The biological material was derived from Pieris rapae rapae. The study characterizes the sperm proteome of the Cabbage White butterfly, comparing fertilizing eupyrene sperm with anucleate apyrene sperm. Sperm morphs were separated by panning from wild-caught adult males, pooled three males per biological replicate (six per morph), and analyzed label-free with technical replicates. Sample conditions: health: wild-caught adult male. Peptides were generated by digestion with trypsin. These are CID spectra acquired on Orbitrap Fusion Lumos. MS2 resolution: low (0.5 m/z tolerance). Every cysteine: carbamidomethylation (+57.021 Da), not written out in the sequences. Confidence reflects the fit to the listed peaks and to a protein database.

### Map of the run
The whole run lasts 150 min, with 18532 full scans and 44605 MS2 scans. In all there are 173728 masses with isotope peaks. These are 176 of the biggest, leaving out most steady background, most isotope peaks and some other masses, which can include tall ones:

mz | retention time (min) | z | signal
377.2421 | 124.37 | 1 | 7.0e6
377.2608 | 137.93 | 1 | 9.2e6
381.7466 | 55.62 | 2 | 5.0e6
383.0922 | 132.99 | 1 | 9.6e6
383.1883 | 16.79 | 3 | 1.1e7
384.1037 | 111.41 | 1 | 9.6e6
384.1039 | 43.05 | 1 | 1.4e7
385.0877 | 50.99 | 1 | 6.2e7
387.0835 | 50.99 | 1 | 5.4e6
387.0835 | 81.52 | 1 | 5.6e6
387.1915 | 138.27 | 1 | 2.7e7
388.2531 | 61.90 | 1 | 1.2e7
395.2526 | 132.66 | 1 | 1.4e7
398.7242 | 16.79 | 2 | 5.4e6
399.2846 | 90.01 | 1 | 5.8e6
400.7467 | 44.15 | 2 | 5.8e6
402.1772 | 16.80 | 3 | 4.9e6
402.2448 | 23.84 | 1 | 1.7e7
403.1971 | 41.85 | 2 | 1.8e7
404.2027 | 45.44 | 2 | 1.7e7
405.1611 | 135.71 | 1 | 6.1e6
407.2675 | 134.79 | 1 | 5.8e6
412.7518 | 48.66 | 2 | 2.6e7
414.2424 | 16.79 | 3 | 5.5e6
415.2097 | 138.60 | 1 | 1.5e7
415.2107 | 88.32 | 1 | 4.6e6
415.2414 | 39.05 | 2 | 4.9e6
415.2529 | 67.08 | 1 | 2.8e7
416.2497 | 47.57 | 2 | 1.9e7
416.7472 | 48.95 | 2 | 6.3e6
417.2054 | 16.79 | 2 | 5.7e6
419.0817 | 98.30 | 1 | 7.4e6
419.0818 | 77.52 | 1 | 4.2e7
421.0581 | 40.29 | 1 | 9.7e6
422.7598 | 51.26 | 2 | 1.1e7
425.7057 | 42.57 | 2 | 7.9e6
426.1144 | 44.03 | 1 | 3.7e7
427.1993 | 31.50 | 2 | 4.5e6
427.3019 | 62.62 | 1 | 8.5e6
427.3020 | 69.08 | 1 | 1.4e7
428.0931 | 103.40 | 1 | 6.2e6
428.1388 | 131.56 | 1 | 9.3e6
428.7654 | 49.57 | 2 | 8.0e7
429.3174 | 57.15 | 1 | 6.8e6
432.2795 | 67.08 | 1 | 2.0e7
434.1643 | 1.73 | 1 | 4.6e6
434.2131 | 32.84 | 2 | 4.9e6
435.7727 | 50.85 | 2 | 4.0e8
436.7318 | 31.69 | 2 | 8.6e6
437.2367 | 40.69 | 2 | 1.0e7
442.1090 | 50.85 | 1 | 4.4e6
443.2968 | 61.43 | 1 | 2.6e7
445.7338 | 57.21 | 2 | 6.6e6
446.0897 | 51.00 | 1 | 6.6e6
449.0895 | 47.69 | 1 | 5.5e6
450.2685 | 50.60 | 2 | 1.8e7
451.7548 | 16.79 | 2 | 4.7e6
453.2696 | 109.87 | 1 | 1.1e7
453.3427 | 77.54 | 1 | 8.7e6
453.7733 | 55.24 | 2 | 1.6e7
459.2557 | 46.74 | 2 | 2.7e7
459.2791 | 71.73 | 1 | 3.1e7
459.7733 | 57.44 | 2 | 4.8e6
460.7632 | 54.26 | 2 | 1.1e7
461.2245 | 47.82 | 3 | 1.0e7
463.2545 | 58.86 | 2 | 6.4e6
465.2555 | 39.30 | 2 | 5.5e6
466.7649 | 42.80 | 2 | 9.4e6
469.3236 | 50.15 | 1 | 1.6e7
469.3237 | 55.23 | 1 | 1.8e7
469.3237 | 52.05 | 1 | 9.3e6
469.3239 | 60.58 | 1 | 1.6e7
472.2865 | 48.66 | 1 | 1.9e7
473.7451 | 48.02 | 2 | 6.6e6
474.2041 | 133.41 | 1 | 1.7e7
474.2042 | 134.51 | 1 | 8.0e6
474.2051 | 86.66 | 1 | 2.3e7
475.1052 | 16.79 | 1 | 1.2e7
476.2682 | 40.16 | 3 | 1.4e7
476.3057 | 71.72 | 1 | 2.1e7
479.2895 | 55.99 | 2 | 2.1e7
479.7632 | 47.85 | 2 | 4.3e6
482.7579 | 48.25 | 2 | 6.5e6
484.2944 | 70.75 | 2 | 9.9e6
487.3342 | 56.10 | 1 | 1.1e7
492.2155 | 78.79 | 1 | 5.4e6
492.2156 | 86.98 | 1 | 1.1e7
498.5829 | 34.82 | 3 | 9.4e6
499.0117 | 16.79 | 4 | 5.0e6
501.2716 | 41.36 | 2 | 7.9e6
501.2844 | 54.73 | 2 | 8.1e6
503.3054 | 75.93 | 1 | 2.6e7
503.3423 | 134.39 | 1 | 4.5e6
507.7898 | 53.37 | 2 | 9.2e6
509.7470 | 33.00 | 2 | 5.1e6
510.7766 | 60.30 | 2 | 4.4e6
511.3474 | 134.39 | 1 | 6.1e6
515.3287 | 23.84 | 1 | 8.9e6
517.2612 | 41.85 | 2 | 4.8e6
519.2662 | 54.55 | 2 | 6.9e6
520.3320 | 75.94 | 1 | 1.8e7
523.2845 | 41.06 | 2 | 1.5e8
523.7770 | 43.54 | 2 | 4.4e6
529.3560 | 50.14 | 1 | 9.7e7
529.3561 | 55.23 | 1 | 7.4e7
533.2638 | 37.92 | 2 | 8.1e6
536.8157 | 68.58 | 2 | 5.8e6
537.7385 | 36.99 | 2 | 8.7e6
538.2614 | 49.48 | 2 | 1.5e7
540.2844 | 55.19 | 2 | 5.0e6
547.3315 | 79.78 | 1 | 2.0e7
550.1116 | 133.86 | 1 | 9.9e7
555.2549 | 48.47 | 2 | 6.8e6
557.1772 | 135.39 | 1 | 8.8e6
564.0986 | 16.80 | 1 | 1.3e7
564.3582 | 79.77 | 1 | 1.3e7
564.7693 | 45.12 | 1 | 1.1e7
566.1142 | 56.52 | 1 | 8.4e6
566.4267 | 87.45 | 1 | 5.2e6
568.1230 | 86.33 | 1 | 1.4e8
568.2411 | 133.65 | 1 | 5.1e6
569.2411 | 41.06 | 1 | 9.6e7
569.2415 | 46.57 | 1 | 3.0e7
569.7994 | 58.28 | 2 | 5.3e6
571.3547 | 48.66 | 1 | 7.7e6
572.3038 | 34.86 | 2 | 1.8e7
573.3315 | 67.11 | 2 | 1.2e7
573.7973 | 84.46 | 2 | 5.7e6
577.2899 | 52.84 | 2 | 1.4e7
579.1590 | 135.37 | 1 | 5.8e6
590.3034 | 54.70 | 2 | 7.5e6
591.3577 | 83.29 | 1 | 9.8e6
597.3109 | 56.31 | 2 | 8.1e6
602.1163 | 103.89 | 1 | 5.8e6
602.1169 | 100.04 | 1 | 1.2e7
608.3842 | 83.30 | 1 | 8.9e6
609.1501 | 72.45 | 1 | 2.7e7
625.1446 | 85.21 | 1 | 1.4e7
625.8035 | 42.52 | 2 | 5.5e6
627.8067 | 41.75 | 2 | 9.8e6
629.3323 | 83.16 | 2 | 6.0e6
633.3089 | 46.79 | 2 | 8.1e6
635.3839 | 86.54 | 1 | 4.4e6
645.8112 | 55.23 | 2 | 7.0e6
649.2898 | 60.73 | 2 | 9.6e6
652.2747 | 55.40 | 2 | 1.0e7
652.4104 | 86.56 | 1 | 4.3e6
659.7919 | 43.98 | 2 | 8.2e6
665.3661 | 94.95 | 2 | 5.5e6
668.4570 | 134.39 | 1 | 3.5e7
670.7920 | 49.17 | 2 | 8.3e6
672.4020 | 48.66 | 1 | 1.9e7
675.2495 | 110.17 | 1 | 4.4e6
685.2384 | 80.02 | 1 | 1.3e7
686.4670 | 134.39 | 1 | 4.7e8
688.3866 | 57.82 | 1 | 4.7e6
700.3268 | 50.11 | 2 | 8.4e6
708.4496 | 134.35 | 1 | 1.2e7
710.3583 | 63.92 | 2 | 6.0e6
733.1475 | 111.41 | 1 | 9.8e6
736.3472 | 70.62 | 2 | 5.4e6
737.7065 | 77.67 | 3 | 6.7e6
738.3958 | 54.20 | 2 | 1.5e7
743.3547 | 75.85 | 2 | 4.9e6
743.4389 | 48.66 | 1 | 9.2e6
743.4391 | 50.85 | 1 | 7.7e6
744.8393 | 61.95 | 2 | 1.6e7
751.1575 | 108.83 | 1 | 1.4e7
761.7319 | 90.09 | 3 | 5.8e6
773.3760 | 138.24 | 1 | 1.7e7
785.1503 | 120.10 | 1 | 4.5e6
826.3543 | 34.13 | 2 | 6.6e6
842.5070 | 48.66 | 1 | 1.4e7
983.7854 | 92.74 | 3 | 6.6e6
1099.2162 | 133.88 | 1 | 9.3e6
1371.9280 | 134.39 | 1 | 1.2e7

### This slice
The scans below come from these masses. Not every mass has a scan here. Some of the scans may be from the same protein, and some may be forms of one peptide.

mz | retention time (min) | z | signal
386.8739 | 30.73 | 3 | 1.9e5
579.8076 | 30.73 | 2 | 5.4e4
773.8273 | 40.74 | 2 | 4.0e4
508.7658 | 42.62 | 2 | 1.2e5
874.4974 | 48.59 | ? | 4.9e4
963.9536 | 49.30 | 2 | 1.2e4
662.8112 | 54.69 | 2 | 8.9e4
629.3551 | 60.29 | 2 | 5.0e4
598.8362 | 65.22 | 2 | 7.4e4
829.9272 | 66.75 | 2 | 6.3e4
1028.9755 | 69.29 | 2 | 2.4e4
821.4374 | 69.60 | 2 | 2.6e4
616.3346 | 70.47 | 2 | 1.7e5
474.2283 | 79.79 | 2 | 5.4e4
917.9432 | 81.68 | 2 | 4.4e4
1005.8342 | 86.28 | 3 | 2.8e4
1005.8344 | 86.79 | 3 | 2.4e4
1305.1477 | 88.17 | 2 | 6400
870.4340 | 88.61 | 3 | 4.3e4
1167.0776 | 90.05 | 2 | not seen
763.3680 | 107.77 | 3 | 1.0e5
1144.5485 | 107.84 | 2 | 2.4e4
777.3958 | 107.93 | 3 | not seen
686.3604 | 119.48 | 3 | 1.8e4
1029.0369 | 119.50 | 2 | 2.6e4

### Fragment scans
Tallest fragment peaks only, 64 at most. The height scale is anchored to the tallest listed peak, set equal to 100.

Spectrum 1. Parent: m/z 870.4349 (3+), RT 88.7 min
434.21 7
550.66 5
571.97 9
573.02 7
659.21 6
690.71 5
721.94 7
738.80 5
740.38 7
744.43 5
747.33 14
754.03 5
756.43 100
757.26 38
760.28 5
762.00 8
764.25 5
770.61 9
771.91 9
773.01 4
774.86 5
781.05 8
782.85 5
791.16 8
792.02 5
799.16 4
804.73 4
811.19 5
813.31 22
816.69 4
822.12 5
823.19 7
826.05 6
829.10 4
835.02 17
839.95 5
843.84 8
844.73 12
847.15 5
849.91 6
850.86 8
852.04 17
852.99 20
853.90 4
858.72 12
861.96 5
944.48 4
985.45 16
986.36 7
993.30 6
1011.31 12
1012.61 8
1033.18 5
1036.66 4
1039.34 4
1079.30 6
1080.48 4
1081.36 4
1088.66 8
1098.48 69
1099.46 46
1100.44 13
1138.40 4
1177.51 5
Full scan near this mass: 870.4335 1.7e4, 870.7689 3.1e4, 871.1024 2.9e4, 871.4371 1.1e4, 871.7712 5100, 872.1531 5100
What each peak is: 791.16 y6+, 1011.31 y8+, 813.31 y14++, 985.45 b8+, 1088.66 b19++, 659.21 y5-NH3+, 993.30 y8-H2O+, 1177.51 b10-H2O+, 747.33 b13-H2O++ or y13-H2O++, 756.43 b13++ or y13++, 1098.48 b9+ or y9+, 792.02 y6+ 13C, 986.36 b8+ 13C
Sequences that fit:
1. QILPQEYIIPQSTSGYDEIVCR (prob. 0.90)
From: Uncharacterized protein (A0A220K8N2, Pieris rapae)

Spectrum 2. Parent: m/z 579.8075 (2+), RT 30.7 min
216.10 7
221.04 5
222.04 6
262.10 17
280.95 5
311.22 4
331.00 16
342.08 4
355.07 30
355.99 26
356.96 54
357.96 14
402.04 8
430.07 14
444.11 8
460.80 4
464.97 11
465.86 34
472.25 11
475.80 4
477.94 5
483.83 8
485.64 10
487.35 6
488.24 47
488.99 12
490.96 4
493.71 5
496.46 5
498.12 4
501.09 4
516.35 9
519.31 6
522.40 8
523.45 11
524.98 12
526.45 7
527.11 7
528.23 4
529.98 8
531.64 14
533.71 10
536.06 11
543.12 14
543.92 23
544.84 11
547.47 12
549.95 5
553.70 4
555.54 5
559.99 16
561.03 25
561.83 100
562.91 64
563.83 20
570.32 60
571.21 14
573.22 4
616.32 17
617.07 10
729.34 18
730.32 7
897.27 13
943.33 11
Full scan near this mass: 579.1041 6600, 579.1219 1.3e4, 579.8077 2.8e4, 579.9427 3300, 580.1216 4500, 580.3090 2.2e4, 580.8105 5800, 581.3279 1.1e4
What each peak is: 262.10 y2+, 488.24 y4+, 616.32 y5+, 729.34 y6+, 943.33 y8+, 472.25 y8++, 216.10 b2+, 331.00 b3+, 430.07 b4+, 543.12 b5+, 897.27 b8+, 402.04 a4+, 570.32 prec-H2O++, 730.32 y6+ 13C
Sequences that fit:
1. SQDVLKPESR (prob. 0.99)
From: Uncharacterized protein (A0A220K8N2, Pieris rapae)

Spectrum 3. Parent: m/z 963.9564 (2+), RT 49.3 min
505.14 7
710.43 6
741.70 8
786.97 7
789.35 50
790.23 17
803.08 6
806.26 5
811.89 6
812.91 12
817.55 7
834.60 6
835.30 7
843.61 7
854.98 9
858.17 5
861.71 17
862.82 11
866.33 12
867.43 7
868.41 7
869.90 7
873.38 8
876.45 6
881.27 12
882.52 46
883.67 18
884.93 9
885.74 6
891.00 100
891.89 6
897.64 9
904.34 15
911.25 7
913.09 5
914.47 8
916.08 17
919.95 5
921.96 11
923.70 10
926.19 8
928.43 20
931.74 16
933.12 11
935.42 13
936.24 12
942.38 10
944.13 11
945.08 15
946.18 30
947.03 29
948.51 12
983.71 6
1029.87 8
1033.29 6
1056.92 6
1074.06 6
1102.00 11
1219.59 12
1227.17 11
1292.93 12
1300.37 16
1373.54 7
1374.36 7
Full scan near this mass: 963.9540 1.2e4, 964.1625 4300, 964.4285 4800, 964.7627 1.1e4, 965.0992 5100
What each peak is: no assignments
Sequences that fit: no peptide assigned

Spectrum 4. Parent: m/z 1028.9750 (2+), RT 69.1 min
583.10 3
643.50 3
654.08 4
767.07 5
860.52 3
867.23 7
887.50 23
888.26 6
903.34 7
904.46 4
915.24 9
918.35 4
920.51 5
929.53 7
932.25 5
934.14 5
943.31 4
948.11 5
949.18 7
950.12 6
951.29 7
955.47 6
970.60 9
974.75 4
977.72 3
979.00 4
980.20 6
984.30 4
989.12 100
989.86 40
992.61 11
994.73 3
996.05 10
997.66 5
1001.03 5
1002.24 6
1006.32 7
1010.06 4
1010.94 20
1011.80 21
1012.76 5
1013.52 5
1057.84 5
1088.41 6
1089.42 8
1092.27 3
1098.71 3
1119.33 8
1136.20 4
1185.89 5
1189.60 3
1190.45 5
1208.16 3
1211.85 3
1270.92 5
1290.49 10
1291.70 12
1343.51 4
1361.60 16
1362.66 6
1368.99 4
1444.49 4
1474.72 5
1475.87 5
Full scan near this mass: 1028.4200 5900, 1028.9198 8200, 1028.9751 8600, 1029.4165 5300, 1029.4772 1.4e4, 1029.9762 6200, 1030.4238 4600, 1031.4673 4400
What each peak is: 887.50 y8+, 1088.41 y10+, 1189.60 y11+, 1290.49 y12+, 1361.60 y13+, 583.10 b6+, 984.30 y9-NH3+, 1343.51 y13-H2O+, 1362.66 y13+ 13C
Sequences that fit:
1. SSYSSAIATTSNSFSNSFAK (prob. 0.90)
From: Uncharacterized protein (A0A220K8N2, Pieris rapae)

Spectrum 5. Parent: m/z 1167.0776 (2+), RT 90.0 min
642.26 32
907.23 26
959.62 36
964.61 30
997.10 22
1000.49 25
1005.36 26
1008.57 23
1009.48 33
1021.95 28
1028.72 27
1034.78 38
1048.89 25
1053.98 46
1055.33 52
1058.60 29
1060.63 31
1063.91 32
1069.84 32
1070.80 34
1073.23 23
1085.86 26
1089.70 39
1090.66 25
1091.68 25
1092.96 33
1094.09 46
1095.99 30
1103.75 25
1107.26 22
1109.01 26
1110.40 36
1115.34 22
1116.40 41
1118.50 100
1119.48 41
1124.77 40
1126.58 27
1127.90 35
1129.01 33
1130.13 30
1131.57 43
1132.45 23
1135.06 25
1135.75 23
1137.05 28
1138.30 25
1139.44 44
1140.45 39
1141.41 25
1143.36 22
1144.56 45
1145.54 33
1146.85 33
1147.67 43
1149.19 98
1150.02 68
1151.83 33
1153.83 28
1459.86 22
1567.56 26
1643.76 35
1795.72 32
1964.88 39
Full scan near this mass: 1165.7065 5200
What each peak is: 642.26 y5+, 1144.56 y10+, 1964.88 y18+, 1126.58 y10-H2O+, 1008.57 b11-H2O+, 1145.54 y10+ 13C
Sequences that fit:
1. TPAVGIDLGTTYSCVGVFQYGK (prob. 0.60)
2. another sequence or form (prob. 0.40)
From: Heat shock 70 kDa protein cognate 4 (HSC70, A0A060AEV4, Pieris rapae), if the peptide is right

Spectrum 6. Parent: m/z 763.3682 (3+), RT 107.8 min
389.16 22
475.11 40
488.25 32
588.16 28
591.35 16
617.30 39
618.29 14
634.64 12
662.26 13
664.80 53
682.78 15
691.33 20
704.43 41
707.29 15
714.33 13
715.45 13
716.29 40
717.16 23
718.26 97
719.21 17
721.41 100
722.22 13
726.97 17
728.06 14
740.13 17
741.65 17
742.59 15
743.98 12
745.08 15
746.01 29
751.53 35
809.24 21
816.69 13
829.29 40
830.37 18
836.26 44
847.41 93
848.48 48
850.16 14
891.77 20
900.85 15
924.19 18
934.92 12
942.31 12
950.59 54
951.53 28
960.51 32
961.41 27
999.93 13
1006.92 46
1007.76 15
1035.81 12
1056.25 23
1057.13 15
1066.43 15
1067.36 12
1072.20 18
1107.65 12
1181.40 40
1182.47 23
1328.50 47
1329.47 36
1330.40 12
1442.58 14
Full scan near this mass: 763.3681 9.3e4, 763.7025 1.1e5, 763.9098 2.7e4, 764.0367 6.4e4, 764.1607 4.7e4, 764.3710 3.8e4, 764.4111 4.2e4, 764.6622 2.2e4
What each peak is: 389.16 y3+, 488.25 y4+, 617.30 y5+, 718.26 y6+, 847.41 y7+, 960.51 y8+, 1107.65 y9+, 682.78 y12++, 662.26 b6+, 809.24 b7+, 1066.43 b10+, 1181.40 b11+, 1328.50 b12+, 664.80 b12++, 721.41 b13++, 836.26 b15++, 900.85 b16++, 950.59 b17++, 1006.92 b18++, 591.35 b11++ or b5+, 618.29 y5+ 13C, 719.21 y6+ 13C, 848.48 y7+ 13C, 1067.36 b10+ 13C, 1182.47 b11+ 13C, 1329.47 b12+ 13C
Sequences that fit:
1. LSNEFAFDAADFLETEVIEK (prob. 0.99)
From: Uncharacterized protein (PIBRA_LOCUS6750, A0A9P0TKH0, Pieris brassicae)

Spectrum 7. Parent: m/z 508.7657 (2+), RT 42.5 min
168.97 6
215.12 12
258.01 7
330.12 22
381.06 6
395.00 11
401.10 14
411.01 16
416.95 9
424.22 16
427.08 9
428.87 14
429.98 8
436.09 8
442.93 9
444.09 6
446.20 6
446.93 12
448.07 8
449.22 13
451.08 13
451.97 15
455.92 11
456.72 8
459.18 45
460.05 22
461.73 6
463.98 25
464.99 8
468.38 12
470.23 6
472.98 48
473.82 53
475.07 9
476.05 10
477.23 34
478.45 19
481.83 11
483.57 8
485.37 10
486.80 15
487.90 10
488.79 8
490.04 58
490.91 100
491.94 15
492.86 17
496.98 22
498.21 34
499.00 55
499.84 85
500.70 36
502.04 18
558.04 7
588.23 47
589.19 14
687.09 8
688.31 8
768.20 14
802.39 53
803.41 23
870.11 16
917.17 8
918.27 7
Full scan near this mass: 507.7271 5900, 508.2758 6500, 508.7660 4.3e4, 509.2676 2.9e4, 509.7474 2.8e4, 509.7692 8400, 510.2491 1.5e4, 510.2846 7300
What each peak is: 459.18 y4+, 588.23 y5+, 802.39 y7+, 215.12 b2+, 330.12 b3+, 558.04 b5+, 258.01 y2-NH3+, 411.01 b4-H2O+, 499.84 prec-H2O++, 589.19 y5+ 13C, 803.41 y7+ 13C
Sequences that fit:
1. VDDVEALQK (prob. 0.99)
From: Alpha-1,4 glucan phosphorylase (PIBRA_LOCUS1574, A0A9P0T3A1, Pieris brassicae)

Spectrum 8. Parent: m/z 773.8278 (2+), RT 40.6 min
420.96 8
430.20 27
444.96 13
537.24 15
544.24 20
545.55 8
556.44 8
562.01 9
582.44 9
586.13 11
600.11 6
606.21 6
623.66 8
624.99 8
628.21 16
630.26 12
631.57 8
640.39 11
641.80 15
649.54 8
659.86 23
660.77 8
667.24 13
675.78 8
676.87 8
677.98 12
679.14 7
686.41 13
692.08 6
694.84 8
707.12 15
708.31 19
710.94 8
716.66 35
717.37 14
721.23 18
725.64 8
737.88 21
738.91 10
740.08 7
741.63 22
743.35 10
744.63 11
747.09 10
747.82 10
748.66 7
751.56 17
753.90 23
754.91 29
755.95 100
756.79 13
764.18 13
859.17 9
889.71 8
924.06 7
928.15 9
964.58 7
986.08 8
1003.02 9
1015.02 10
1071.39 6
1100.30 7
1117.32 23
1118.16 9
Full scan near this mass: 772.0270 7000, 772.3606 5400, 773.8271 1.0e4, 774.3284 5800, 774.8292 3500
What each peak is: 430.20 y4+, 544.24 y5+, 630.26 y11++, 694.84 y12++, 1117.32 b10+, 640.39 y6-NH3+, 1100.30 b10-NH3+, 1118.16 b10+ 13C
Sequences that fit:
1. SAEDEENDINPEGK (prob. 0.90)
From: Uncharacterized protein (A0A220K8N2, Pieris rapae)

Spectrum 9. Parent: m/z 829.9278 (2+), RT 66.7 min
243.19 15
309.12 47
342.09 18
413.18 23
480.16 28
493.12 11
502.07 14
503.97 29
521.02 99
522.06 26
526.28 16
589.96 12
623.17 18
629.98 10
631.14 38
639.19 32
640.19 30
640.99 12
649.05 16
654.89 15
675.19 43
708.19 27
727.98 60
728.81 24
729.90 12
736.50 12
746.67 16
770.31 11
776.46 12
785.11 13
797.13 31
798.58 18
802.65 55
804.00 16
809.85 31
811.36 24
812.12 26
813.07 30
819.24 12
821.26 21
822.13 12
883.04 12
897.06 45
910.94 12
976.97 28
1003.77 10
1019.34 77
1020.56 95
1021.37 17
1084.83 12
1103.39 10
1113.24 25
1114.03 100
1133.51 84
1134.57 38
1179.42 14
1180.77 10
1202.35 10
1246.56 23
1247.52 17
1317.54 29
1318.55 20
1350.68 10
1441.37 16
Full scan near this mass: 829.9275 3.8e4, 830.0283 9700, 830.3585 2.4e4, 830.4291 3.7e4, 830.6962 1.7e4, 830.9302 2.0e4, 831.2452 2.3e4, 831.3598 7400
What each peak is: 480.16 y4+, 1019.34 y9+, 1133.51 y10+, 1246.56 y11+, 1317.54 y12+, 342.09 b3+, 413.18 b4+, 526.28 b5+, 1179.42 b11+, 623.17 b6-NH3+, 1134.57 y10+ 13C, 1247.52 y11+ 13C, 1318.55 y12+ 13C
Sequences that fit:
1. NQVALNPNNTIFDAK (prob. 0.99)
From: Heat shock 70 kDa protein cognate 4 (HSC70, A0A060AEV4, Pieris rapae)

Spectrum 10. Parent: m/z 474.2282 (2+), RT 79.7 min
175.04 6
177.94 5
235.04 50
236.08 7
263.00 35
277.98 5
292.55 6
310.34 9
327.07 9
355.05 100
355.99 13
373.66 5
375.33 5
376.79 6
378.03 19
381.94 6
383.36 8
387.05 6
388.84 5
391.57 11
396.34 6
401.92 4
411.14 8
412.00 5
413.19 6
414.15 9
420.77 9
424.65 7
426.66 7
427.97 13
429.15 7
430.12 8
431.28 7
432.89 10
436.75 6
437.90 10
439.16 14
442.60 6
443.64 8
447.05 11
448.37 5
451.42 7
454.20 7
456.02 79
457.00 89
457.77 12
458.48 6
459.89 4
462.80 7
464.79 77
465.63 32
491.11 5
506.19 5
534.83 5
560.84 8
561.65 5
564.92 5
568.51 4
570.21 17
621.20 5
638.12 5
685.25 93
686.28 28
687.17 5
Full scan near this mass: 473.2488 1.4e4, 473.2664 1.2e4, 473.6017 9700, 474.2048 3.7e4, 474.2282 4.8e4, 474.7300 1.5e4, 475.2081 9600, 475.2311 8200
What each peak is: 457.00 y3+, 570.21 y4+, 685.25 y5+, 263.00 b2+, 378.03 b3+, 491.11 b4+, 638.12 b5+, 439.16 y3-H2O+, 235.04 a2+, 464.79 prec-H2O++, 686.28 y5+ 13C
Sequences that fit:
1. DFDIFYK (prob. 0.80)
2. another sequence or form (prob. 0.20)
From: Uncharacterized protein (PIBRA_LOCUS6750, A0A9P0TKH0, Pieris brassicae), if the peptide is right

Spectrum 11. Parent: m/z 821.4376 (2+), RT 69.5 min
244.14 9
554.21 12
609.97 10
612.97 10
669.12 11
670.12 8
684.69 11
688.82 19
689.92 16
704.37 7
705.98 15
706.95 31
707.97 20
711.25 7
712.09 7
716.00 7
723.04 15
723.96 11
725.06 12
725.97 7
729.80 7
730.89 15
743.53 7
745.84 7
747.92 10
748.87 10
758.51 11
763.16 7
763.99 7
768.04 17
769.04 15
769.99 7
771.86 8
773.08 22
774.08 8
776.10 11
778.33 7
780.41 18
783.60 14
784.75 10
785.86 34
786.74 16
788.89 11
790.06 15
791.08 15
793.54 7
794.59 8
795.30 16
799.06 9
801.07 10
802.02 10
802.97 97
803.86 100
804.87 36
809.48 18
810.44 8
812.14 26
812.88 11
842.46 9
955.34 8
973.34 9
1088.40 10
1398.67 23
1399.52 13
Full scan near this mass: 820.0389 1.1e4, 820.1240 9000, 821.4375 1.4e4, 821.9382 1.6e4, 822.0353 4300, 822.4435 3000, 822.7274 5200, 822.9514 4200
What each peak is: 244.14 y2+, 554.21 y5+, 669.12 y6+, 768.04 y7+, 773.08 b8+, 973.34 b10+, 1088.40 b11+, 1398.67 b14+, 955.34 b10-H2O+, 812.14 prec-H2O++, 774.08 b8+ 13C, 1399.52 b14+ 13C
Sequences that fit:
1. GSLLIDSSTVDPNVPK (prob. 0.90)
From: 3-hydroxyisobutyrate dehydrogenase (PIBRA_LOCUS835, A0A9P0WYW2, Pieris brassicae)

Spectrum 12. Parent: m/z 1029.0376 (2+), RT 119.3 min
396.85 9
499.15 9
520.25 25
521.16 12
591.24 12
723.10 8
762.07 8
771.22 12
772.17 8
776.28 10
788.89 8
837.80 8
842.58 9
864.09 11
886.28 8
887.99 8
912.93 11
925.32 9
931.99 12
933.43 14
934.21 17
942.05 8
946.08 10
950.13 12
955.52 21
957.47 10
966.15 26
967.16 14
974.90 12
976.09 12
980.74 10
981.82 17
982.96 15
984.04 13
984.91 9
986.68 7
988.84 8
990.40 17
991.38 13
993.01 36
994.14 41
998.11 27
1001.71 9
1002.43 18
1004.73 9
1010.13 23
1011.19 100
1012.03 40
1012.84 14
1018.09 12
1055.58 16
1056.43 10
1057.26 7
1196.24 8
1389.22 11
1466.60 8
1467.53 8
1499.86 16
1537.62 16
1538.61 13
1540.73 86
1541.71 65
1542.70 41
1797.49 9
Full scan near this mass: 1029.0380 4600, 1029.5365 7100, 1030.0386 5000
What each peak is: 520.25 y4+, 591.24 y5+, 1055.58 y9+, 1540.73 y13+, 957.47 y17++, 1002.43 b10+, 1466.60 b14+, 1537.62 b15+, 499.15 b6-H2O+, 1056.43 y9+ 13C, 1467.53 b14+ 13C, 1538.61 b15+ 13C, 1541.71 y13+ 13C
Sequences that fit:
1. GSSDGLPFQLFAFVAPYIK (prob. 0.90)
From: Uncharacterized protein (PIBRA_LOCUS6750, A0A9P0TKH0, Pieris brassicae)

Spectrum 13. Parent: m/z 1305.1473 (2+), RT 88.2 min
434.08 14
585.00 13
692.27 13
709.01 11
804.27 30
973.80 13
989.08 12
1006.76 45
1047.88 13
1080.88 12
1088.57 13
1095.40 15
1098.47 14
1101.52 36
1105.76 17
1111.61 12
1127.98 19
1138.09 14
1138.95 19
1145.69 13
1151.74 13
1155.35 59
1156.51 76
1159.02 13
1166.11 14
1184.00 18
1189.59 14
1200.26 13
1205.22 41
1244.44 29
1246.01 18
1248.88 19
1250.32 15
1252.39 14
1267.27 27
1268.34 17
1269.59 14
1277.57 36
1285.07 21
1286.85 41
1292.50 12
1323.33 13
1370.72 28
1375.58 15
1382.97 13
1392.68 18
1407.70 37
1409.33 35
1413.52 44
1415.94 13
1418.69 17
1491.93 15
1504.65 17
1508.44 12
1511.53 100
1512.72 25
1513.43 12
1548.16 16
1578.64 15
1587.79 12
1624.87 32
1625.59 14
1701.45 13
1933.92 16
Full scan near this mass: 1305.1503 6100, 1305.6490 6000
What each peak is: 434.08 y3+, 1286.85 y11+, 1511.53 y13+, 1624.87 y14+, 1127.98 y19++, 1933.92 b17+, 1006.76 y17-H2O++, 692.27 b6-NH3+, 1392.68 b12-H2O+, 1098.47 y9+ or b9+, 1512.72 y13+ 13C
Sequences that fit:
1. QILPQEYIIPQSTSGYDEIVCR (prob. 0.90)
From: Uncharacterized protein (A0A220K8N2, Pieris rapae)

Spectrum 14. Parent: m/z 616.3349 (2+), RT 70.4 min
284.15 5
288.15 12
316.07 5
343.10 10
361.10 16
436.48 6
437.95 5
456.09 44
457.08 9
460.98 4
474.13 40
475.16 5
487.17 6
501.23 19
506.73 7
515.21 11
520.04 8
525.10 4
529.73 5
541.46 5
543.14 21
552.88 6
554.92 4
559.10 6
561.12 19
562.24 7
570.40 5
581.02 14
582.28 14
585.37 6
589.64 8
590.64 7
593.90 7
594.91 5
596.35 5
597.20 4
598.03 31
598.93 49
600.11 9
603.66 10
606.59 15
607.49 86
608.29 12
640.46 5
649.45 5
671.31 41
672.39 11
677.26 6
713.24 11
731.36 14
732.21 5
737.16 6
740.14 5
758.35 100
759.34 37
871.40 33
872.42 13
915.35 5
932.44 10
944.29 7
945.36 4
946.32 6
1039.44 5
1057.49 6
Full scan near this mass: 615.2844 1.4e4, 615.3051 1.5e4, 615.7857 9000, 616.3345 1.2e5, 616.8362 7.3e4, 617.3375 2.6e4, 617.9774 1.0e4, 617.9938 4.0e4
What each peak is: 288.15 y2+, 501.23 y4+, 671.31 y6+, 758.35 y7+, 871.40 y8+, 515.21 y10++, 361.10 b4+, 474.13 b5+, 561.12 b6+, 731.36 b8+, 944.29 b10+, 1057.49 b11+, 596.35 y5-H2O+, 343.10 b4-H2O+, 456.09 b5-H2O+, 543.14 b6-H2O+, 713.24 b8-H2O+, 1039.44 b11-H2O+, 607.49 prec-H2O++, 457.08 b5-H2O+ 13C, 475.16 b5+ 13C, 562.24 b6+ 13C, 672.39 y6+ 13C, 732.21 b8+ 13C, 759.34 y7+ 13C, 872.42 y8+ 13C, 945.36 b10+ 13C
Sequences that fit:
1. DSGTISGLNVLR (prob. 0.99)
From: Heat shock 70 kDa protein cognate 4 (HSC70, A0A060AEV4, Pieris rapae)

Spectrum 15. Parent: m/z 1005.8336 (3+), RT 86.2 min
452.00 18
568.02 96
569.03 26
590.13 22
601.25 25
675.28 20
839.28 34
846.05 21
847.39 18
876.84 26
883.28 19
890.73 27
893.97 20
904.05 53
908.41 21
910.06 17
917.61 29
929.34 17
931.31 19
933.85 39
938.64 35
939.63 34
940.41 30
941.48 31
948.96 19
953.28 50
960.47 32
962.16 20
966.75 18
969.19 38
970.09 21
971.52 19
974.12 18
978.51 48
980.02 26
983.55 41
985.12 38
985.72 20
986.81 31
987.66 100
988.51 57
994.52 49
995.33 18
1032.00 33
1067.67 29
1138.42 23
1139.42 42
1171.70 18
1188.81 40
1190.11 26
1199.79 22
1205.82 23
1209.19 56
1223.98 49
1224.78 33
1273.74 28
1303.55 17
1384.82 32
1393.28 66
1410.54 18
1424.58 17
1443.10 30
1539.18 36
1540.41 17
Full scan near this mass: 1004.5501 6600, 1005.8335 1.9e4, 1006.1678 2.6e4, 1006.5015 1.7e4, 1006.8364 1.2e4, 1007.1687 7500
What each peak is: 452.00 y4+, 839.28 y8+, 953.28 y9+, 1138.42 y11+, 1209.19 y12+, 890.73 y18++, 1067.67 y22++, 601.25 b6+, 590.13 b12++, 675.28 b14++, 847.39 b18++, 904.05 b19++, 1032.00 b22++, 1188.81 b25++, 910.06 y19-H2O++, 1273.74 b27-H2O++
Sequences that fit:
1. STHGFAPPSPSLGLGSLSLANANAQSTGYGR (prob. 0.90)
From: Uncharacterized protein (A0A220K8N2, Pieris rapae)

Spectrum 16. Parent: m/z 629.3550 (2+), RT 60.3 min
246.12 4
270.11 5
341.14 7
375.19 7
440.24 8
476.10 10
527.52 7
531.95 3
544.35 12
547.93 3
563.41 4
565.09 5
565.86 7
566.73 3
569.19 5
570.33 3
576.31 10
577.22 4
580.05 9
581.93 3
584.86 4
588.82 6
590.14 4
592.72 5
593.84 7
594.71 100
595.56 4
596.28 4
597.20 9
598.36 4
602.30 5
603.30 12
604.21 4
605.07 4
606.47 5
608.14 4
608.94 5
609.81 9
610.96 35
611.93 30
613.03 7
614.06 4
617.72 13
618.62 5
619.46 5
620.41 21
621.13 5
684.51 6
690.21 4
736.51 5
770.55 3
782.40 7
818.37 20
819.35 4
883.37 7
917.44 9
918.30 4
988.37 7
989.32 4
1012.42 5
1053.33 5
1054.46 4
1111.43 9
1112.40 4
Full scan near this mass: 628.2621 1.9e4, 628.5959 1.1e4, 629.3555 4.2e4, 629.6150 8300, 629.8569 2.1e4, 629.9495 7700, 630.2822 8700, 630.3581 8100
What each peak is: 246.12 y2+, 375.19 y3+, 476.10 y4+, 818.37 y7+, 917.44 y8+, 544.35 y10++, 270.11 b3+, 341.14 b4+, 440.24 b5+, 569.19 b6+, 782.40 b8+, 883.37 b9+, 1012.42 b10+, 1111.43 b11+, 620.41 prec-H2O++, 819.35 y7+ 13C, 918.30 y8+ 13C, 1112.40 b11+ 13C
Sequences that fit:
1. GIVAVENVTEVK (prob. 0.99)
From: a variant or close relative of Alpha-1,4 glucan phosphorylase (PIBRA_LOCUS1574, A0A9P0T3A1, Pieris brassicae)

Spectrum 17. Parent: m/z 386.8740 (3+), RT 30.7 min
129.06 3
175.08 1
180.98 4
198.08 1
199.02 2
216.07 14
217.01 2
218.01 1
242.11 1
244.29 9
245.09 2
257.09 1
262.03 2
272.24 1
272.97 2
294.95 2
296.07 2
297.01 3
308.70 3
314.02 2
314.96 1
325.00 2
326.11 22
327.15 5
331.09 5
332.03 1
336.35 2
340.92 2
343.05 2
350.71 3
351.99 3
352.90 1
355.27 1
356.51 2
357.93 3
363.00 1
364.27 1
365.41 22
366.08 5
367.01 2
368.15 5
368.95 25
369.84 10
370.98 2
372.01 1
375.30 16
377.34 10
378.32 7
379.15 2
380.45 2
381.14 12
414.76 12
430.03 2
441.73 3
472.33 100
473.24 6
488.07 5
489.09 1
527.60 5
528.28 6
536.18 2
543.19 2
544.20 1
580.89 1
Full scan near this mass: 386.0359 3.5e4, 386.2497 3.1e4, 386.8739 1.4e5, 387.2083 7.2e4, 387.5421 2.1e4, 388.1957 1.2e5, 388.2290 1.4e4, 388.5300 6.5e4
The same neutral mass as scan 2, in a different charge state and at about the same time. The peaks in common include scan 2's b2+, b3+, b4+, y2+, y4+ and y8++.
What each peak is: 262.03 y2+, 488.07 y4+, 308.70 y5++, 365.41 y6++, 414.76 y7++, 472.33 y8++, 216.07 b2+, 331.09 b3+, 430.03 b4+, 381.14 prec-H2O+++, 489.09 y4+ 13C
Sequences that fit:
1. SQDVLKPESR (prob. 0.99)
From: Uncharacterized protein (A0A220K8N2, Pieris rapae)

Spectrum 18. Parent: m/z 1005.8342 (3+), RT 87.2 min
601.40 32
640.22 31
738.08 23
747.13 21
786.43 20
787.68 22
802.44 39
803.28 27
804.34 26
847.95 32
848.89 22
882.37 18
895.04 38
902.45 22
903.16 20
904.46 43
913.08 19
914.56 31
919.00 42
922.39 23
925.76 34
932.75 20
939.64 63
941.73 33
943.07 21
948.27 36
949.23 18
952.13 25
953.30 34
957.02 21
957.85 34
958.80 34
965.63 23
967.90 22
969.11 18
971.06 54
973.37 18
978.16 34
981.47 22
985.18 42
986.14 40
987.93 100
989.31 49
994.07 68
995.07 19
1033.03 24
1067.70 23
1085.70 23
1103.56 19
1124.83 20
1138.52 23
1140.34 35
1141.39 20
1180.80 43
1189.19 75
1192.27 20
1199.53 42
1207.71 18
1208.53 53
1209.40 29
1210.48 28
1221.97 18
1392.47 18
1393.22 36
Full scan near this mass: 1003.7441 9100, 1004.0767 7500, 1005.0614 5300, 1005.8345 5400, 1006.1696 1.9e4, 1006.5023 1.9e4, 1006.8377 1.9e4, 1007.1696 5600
Same precursor as scan 15. Shared peaks include that scan's b6+, b19++, y9+, y11+ and y22++.
What each peak is: 640.22 y6+, 953.30 y9+, 1138.52 y11+, 919.00 y19++, 1067.70 y22++, 1208.53 y25++, 601.40 b6+, 882.37 b9+, 904.46 b19++, 939.64 b20++, 1124.83 b24++
Sequences that fit:
1. STHGFAPPSPSLGLGSLSLANANAQSTGYGR (prob. 0.90)
From: Uncharacterized protein (A0A220K8N2, Pieris rapae)

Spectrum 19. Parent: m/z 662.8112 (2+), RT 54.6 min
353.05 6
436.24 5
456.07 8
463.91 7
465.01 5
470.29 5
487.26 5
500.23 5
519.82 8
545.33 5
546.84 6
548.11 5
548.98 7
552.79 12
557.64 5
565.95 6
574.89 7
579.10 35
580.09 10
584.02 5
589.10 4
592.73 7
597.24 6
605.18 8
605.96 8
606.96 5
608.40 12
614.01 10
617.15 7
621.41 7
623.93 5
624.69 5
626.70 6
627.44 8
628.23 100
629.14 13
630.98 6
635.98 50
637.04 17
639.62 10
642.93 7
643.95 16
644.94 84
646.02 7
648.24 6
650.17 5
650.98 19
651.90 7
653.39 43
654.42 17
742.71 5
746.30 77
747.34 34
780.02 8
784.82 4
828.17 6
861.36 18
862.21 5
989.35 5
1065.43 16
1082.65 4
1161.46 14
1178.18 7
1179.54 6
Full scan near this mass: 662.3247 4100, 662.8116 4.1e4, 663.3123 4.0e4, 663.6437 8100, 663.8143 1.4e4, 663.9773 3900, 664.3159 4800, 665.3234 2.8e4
What each peak is: 746.30 y6+, 861.36 y7+, 989.35 y8+, 552.79 y9++, 1161.46 y10+, 579.10 b5+, 1065.43 b9+, 648.24 a6+, 653.39 prec-H2O++, 580.09 b5+ 13C, 747.34 y6+ 13C, 862.21 y7+ 13C
Sequences that fit:
1. YGDQDPNFQIK (prob. 0.99)
From: a variant or close relative of Uncharacterized protein (PIBRA_LOCUS6750, A0A9P0TKH0, Pieris brassicae)

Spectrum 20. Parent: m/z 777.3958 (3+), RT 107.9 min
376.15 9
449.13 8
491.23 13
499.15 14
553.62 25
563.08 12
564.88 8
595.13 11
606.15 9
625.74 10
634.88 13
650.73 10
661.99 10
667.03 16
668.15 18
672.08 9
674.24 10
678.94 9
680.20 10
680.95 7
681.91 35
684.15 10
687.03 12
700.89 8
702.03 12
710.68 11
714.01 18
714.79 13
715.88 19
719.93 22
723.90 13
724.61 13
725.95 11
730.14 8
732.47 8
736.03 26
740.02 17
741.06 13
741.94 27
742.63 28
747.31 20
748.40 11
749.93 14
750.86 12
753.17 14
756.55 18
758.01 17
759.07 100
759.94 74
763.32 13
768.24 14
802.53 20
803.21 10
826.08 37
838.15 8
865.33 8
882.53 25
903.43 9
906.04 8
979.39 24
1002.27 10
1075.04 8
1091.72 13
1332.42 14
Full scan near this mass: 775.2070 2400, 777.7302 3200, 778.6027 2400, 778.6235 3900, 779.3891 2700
What each peak is: 667.03 y12++, 753.17 y14++, 802.53 y15++, 1091.72 y20++, 979.39 b9-H2O+
Sequences that fit:
1. FTYNAEVTAPEPFTVLMSAIK via the M+1 peak (prob. 0.40)
2. another sequence or form (prob. 0.60)
From: Peptidase M1 leukotriene A4 hydrolase/aminopeptidase C-terminal domain-containing protein (PMACD_LOCUS12407, A0A821VVL4, Pieris macdunnoughi), if the peptide is right

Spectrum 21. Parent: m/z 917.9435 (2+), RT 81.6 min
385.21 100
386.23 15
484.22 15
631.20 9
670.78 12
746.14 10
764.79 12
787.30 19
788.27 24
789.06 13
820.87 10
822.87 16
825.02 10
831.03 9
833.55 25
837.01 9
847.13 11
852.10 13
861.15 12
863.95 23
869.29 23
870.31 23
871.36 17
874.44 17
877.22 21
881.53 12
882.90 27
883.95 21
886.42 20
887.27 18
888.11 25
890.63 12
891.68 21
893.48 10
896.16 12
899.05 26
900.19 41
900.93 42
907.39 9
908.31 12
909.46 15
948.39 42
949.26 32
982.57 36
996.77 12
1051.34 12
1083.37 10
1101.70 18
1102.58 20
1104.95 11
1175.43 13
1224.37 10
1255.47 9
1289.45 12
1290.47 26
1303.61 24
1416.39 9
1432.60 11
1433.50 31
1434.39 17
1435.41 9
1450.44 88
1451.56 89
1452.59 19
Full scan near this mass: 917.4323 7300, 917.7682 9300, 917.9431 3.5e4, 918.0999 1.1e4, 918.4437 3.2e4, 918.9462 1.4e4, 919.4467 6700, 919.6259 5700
What each peak is: 385.21 y3+, 484.22 y4+, 631.20 y5+, 861.15 y7+, 948.39 y8+, 1175.43 y10+, 1289.45 y11+, 1450.44 b13+, 869.29 b8-H2O+, 1432.60 b13-H2O+, 1433.50 b13-NH3+, 746.14 y6+ or a7+, 386.23 y3+ 13C, 949.26 y8+ 13C, 1434.39 b13-NH3+ 13C, 1451.56 b13+ 13C
Sequences that fit:
1. TSDEINNISDDFVPLR (prob. 0.99)
From: Uncharacterized protein (PIBRA_LOCUS6750, A0A9P0TKH0, Pieris brassicae)

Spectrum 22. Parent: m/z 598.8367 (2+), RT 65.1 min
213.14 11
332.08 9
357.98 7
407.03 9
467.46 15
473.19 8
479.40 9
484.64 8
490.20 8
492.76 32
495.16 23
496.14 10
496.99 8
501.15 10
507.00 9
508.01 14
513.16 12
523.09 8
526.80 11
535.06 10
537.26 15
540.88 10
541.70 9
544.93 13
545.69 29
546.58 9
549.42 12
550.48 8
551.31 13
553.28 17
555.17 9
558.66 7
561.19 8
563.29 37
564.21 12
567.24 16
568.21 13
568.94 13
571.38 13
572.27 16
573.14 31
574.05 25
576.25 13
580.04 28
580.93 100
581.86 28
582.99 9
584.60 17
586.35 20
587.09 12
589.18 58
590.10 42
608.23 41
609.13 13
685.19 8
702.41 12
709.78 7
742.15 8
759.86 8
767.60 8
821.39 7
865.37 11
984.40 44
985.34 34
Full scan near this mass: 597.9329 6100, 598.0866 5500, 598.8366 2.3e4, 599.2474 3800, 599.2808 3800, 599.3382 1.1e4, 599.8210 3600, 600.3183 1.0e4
What each peak is: 332.08 y3+, 495.16 y4+, 608.23 y5+, 821.39 y7+, 984.40 y8+, 492.76 y8++, 213.14 b2+, 490.20 b4+, 589.18 b5+, 702.41 b6+, 865.37 b7+, 357.98 b3-H2O+, 473.19 b4-NH3+, 572.27 b5-NH3+, 561.19 a5+, 609.13 y5+ 13C, 985.34 y8+ 13C
Sequences that fit:
1. LVYNVLYNAK (prob. 0.99)
From: Uncharacterized protein (PIBRA_LOCUS6750, A0A9P0TKH0, Pieris brassicae)

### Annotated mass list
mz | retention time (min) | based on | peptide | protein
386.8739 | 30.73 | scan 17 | SQDVLKPESR | Uncharacterized protein (A0A220K8N2)
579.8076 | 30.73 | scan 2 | SQDVLKPESR | Uncharacterized protein (A0A220K8N2)
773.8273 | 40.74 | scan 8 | SAEDEENDINPEGK | Uncharacterized protein (A0A220K8N2)
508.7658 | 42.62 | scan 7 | VDDVEALQK | Alpha-1,4 glucan phosphorylase (A0A9P0T3A1)
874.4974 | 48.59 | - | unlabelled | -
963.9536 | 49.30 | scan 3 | unlabelled | -
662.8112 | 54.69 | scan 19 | YGDQDPNFQIK | a variant or close relative of Uncharacterized protein (A0A9P0TKH0)
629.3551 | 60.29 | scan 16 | GIVAVENVTEVK | a variant or close relative of Alpha-1,4 glucan phosphorylase (A0A9P0T3A1)
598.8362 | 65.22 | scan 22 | LVYNVLYNAK | Uncharacterized protein (A0A9P0TKH0)
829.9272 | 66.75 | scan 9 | NQVALNPNNTIFDAK | HSC70
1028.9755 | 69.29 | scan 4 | SSYSSAIATTSNSFSNSFAK | Uncharacterized protein (A0A220K8N2)
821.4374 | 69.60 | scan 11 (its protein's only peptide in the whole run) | GSLLIDSSTVDPNVPK | 3-hydroxyisobutyrate dehydrogenase (A0A9P0WYW2) (rests on one peptide)
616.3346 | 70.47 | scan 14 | DSGTISGLNVLR | HSC70
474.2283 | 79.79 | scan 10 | DFDIFYK (uncertain) | Uncharacterized protein (A0A9P0TKH0), if the peptide is right
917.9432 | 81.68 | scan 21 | TSDEINNISDDFVPLR | Uncharacterized protein (A0A9P0TKH0)
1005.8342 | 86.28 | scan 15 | STHGFAPPSPSLGLGSLSLANANAQSTGYGR | Uncharacterized protein (A0A220K8N2)
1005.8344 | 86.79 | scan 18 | STHGFAPPSPSLGLGSLSLANANAQSTGYGR | Uncharacterized protein (A0A220K8N2)
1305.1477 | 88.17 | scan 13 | QILPQEYIIPQSTSGYDEIVCR | Uncharacterized protein (A0A220K8N2)
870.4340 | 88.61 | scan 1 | QILPQEYIIPQSTSGYDEIVCR | Uncharacterized protein (A0A220K8N2)
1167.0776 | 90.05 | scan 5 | TPAVGIDLGTTYSCVGVFQYGK (uncertain) | HSC70, if the peptide is right
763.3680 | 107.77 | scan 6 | LSNEFAFDAADFLETEVIEK | Uncharacterized protein (A0A9P0TKH0)
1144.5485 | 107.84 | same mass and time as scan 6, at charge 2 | LSNEFAFDAADFLETEVIEK | Uncharacterized protein (A0A9P0TKH0)
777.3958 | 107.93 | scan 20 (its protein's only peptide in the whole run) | FTYNAEVTAPEPFTVLMSAIK via the M+1 peak (only a guess) | Peptidase M1 leukotriene A4 hydrolase/aminopeptidase C-terminal domain-containing protein (A0A821VVL4), if the peptide is right (rests on one peptide)
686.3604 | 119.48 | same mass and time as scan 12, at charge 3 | GSSDGLPFQLFAFVAPYIK | Uncharacterized protein (A0A9P0TKH0)
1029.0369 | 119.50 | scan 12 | GSSDGLPFQLFAFVAPYIK | Uncharacterized protein (A0A9P0TKH0)

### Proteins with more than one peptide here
- Scans 1, 2, 4, 8, 13, 15, 17 and 18: 5 peptides of Uncharacterized protein (A0A220K8N2, Pieris rapae). These scans cover residues 73-82, 113-146, 195-225 and 306-327 of its 643 residues.
- Scans 6, 12, 19, 21 and 22: 5 peptides of Uncharacterized protein (PIBRA_LOCUS6750, A0A9P0TKH0, Pieris brassicae) or of its close relatives. Scan 10 may belong here too.
- Scans 7 and 16: 2 peptides of Alpha-1,4 glucan phosphorylase (PIBRA_LOCUS1574, A0A9P0T3A1, Pieris brassicae) or of its close relatives.
- Scans 9 and 14: 2 peptides of Heat shock 70 kDa protein cognate 4 (HSC70, A0A060AEV4, Pieris rapae). These scans cover residues 58-72 and 161-172 of its 653 residues. Scan 5 may belong here too.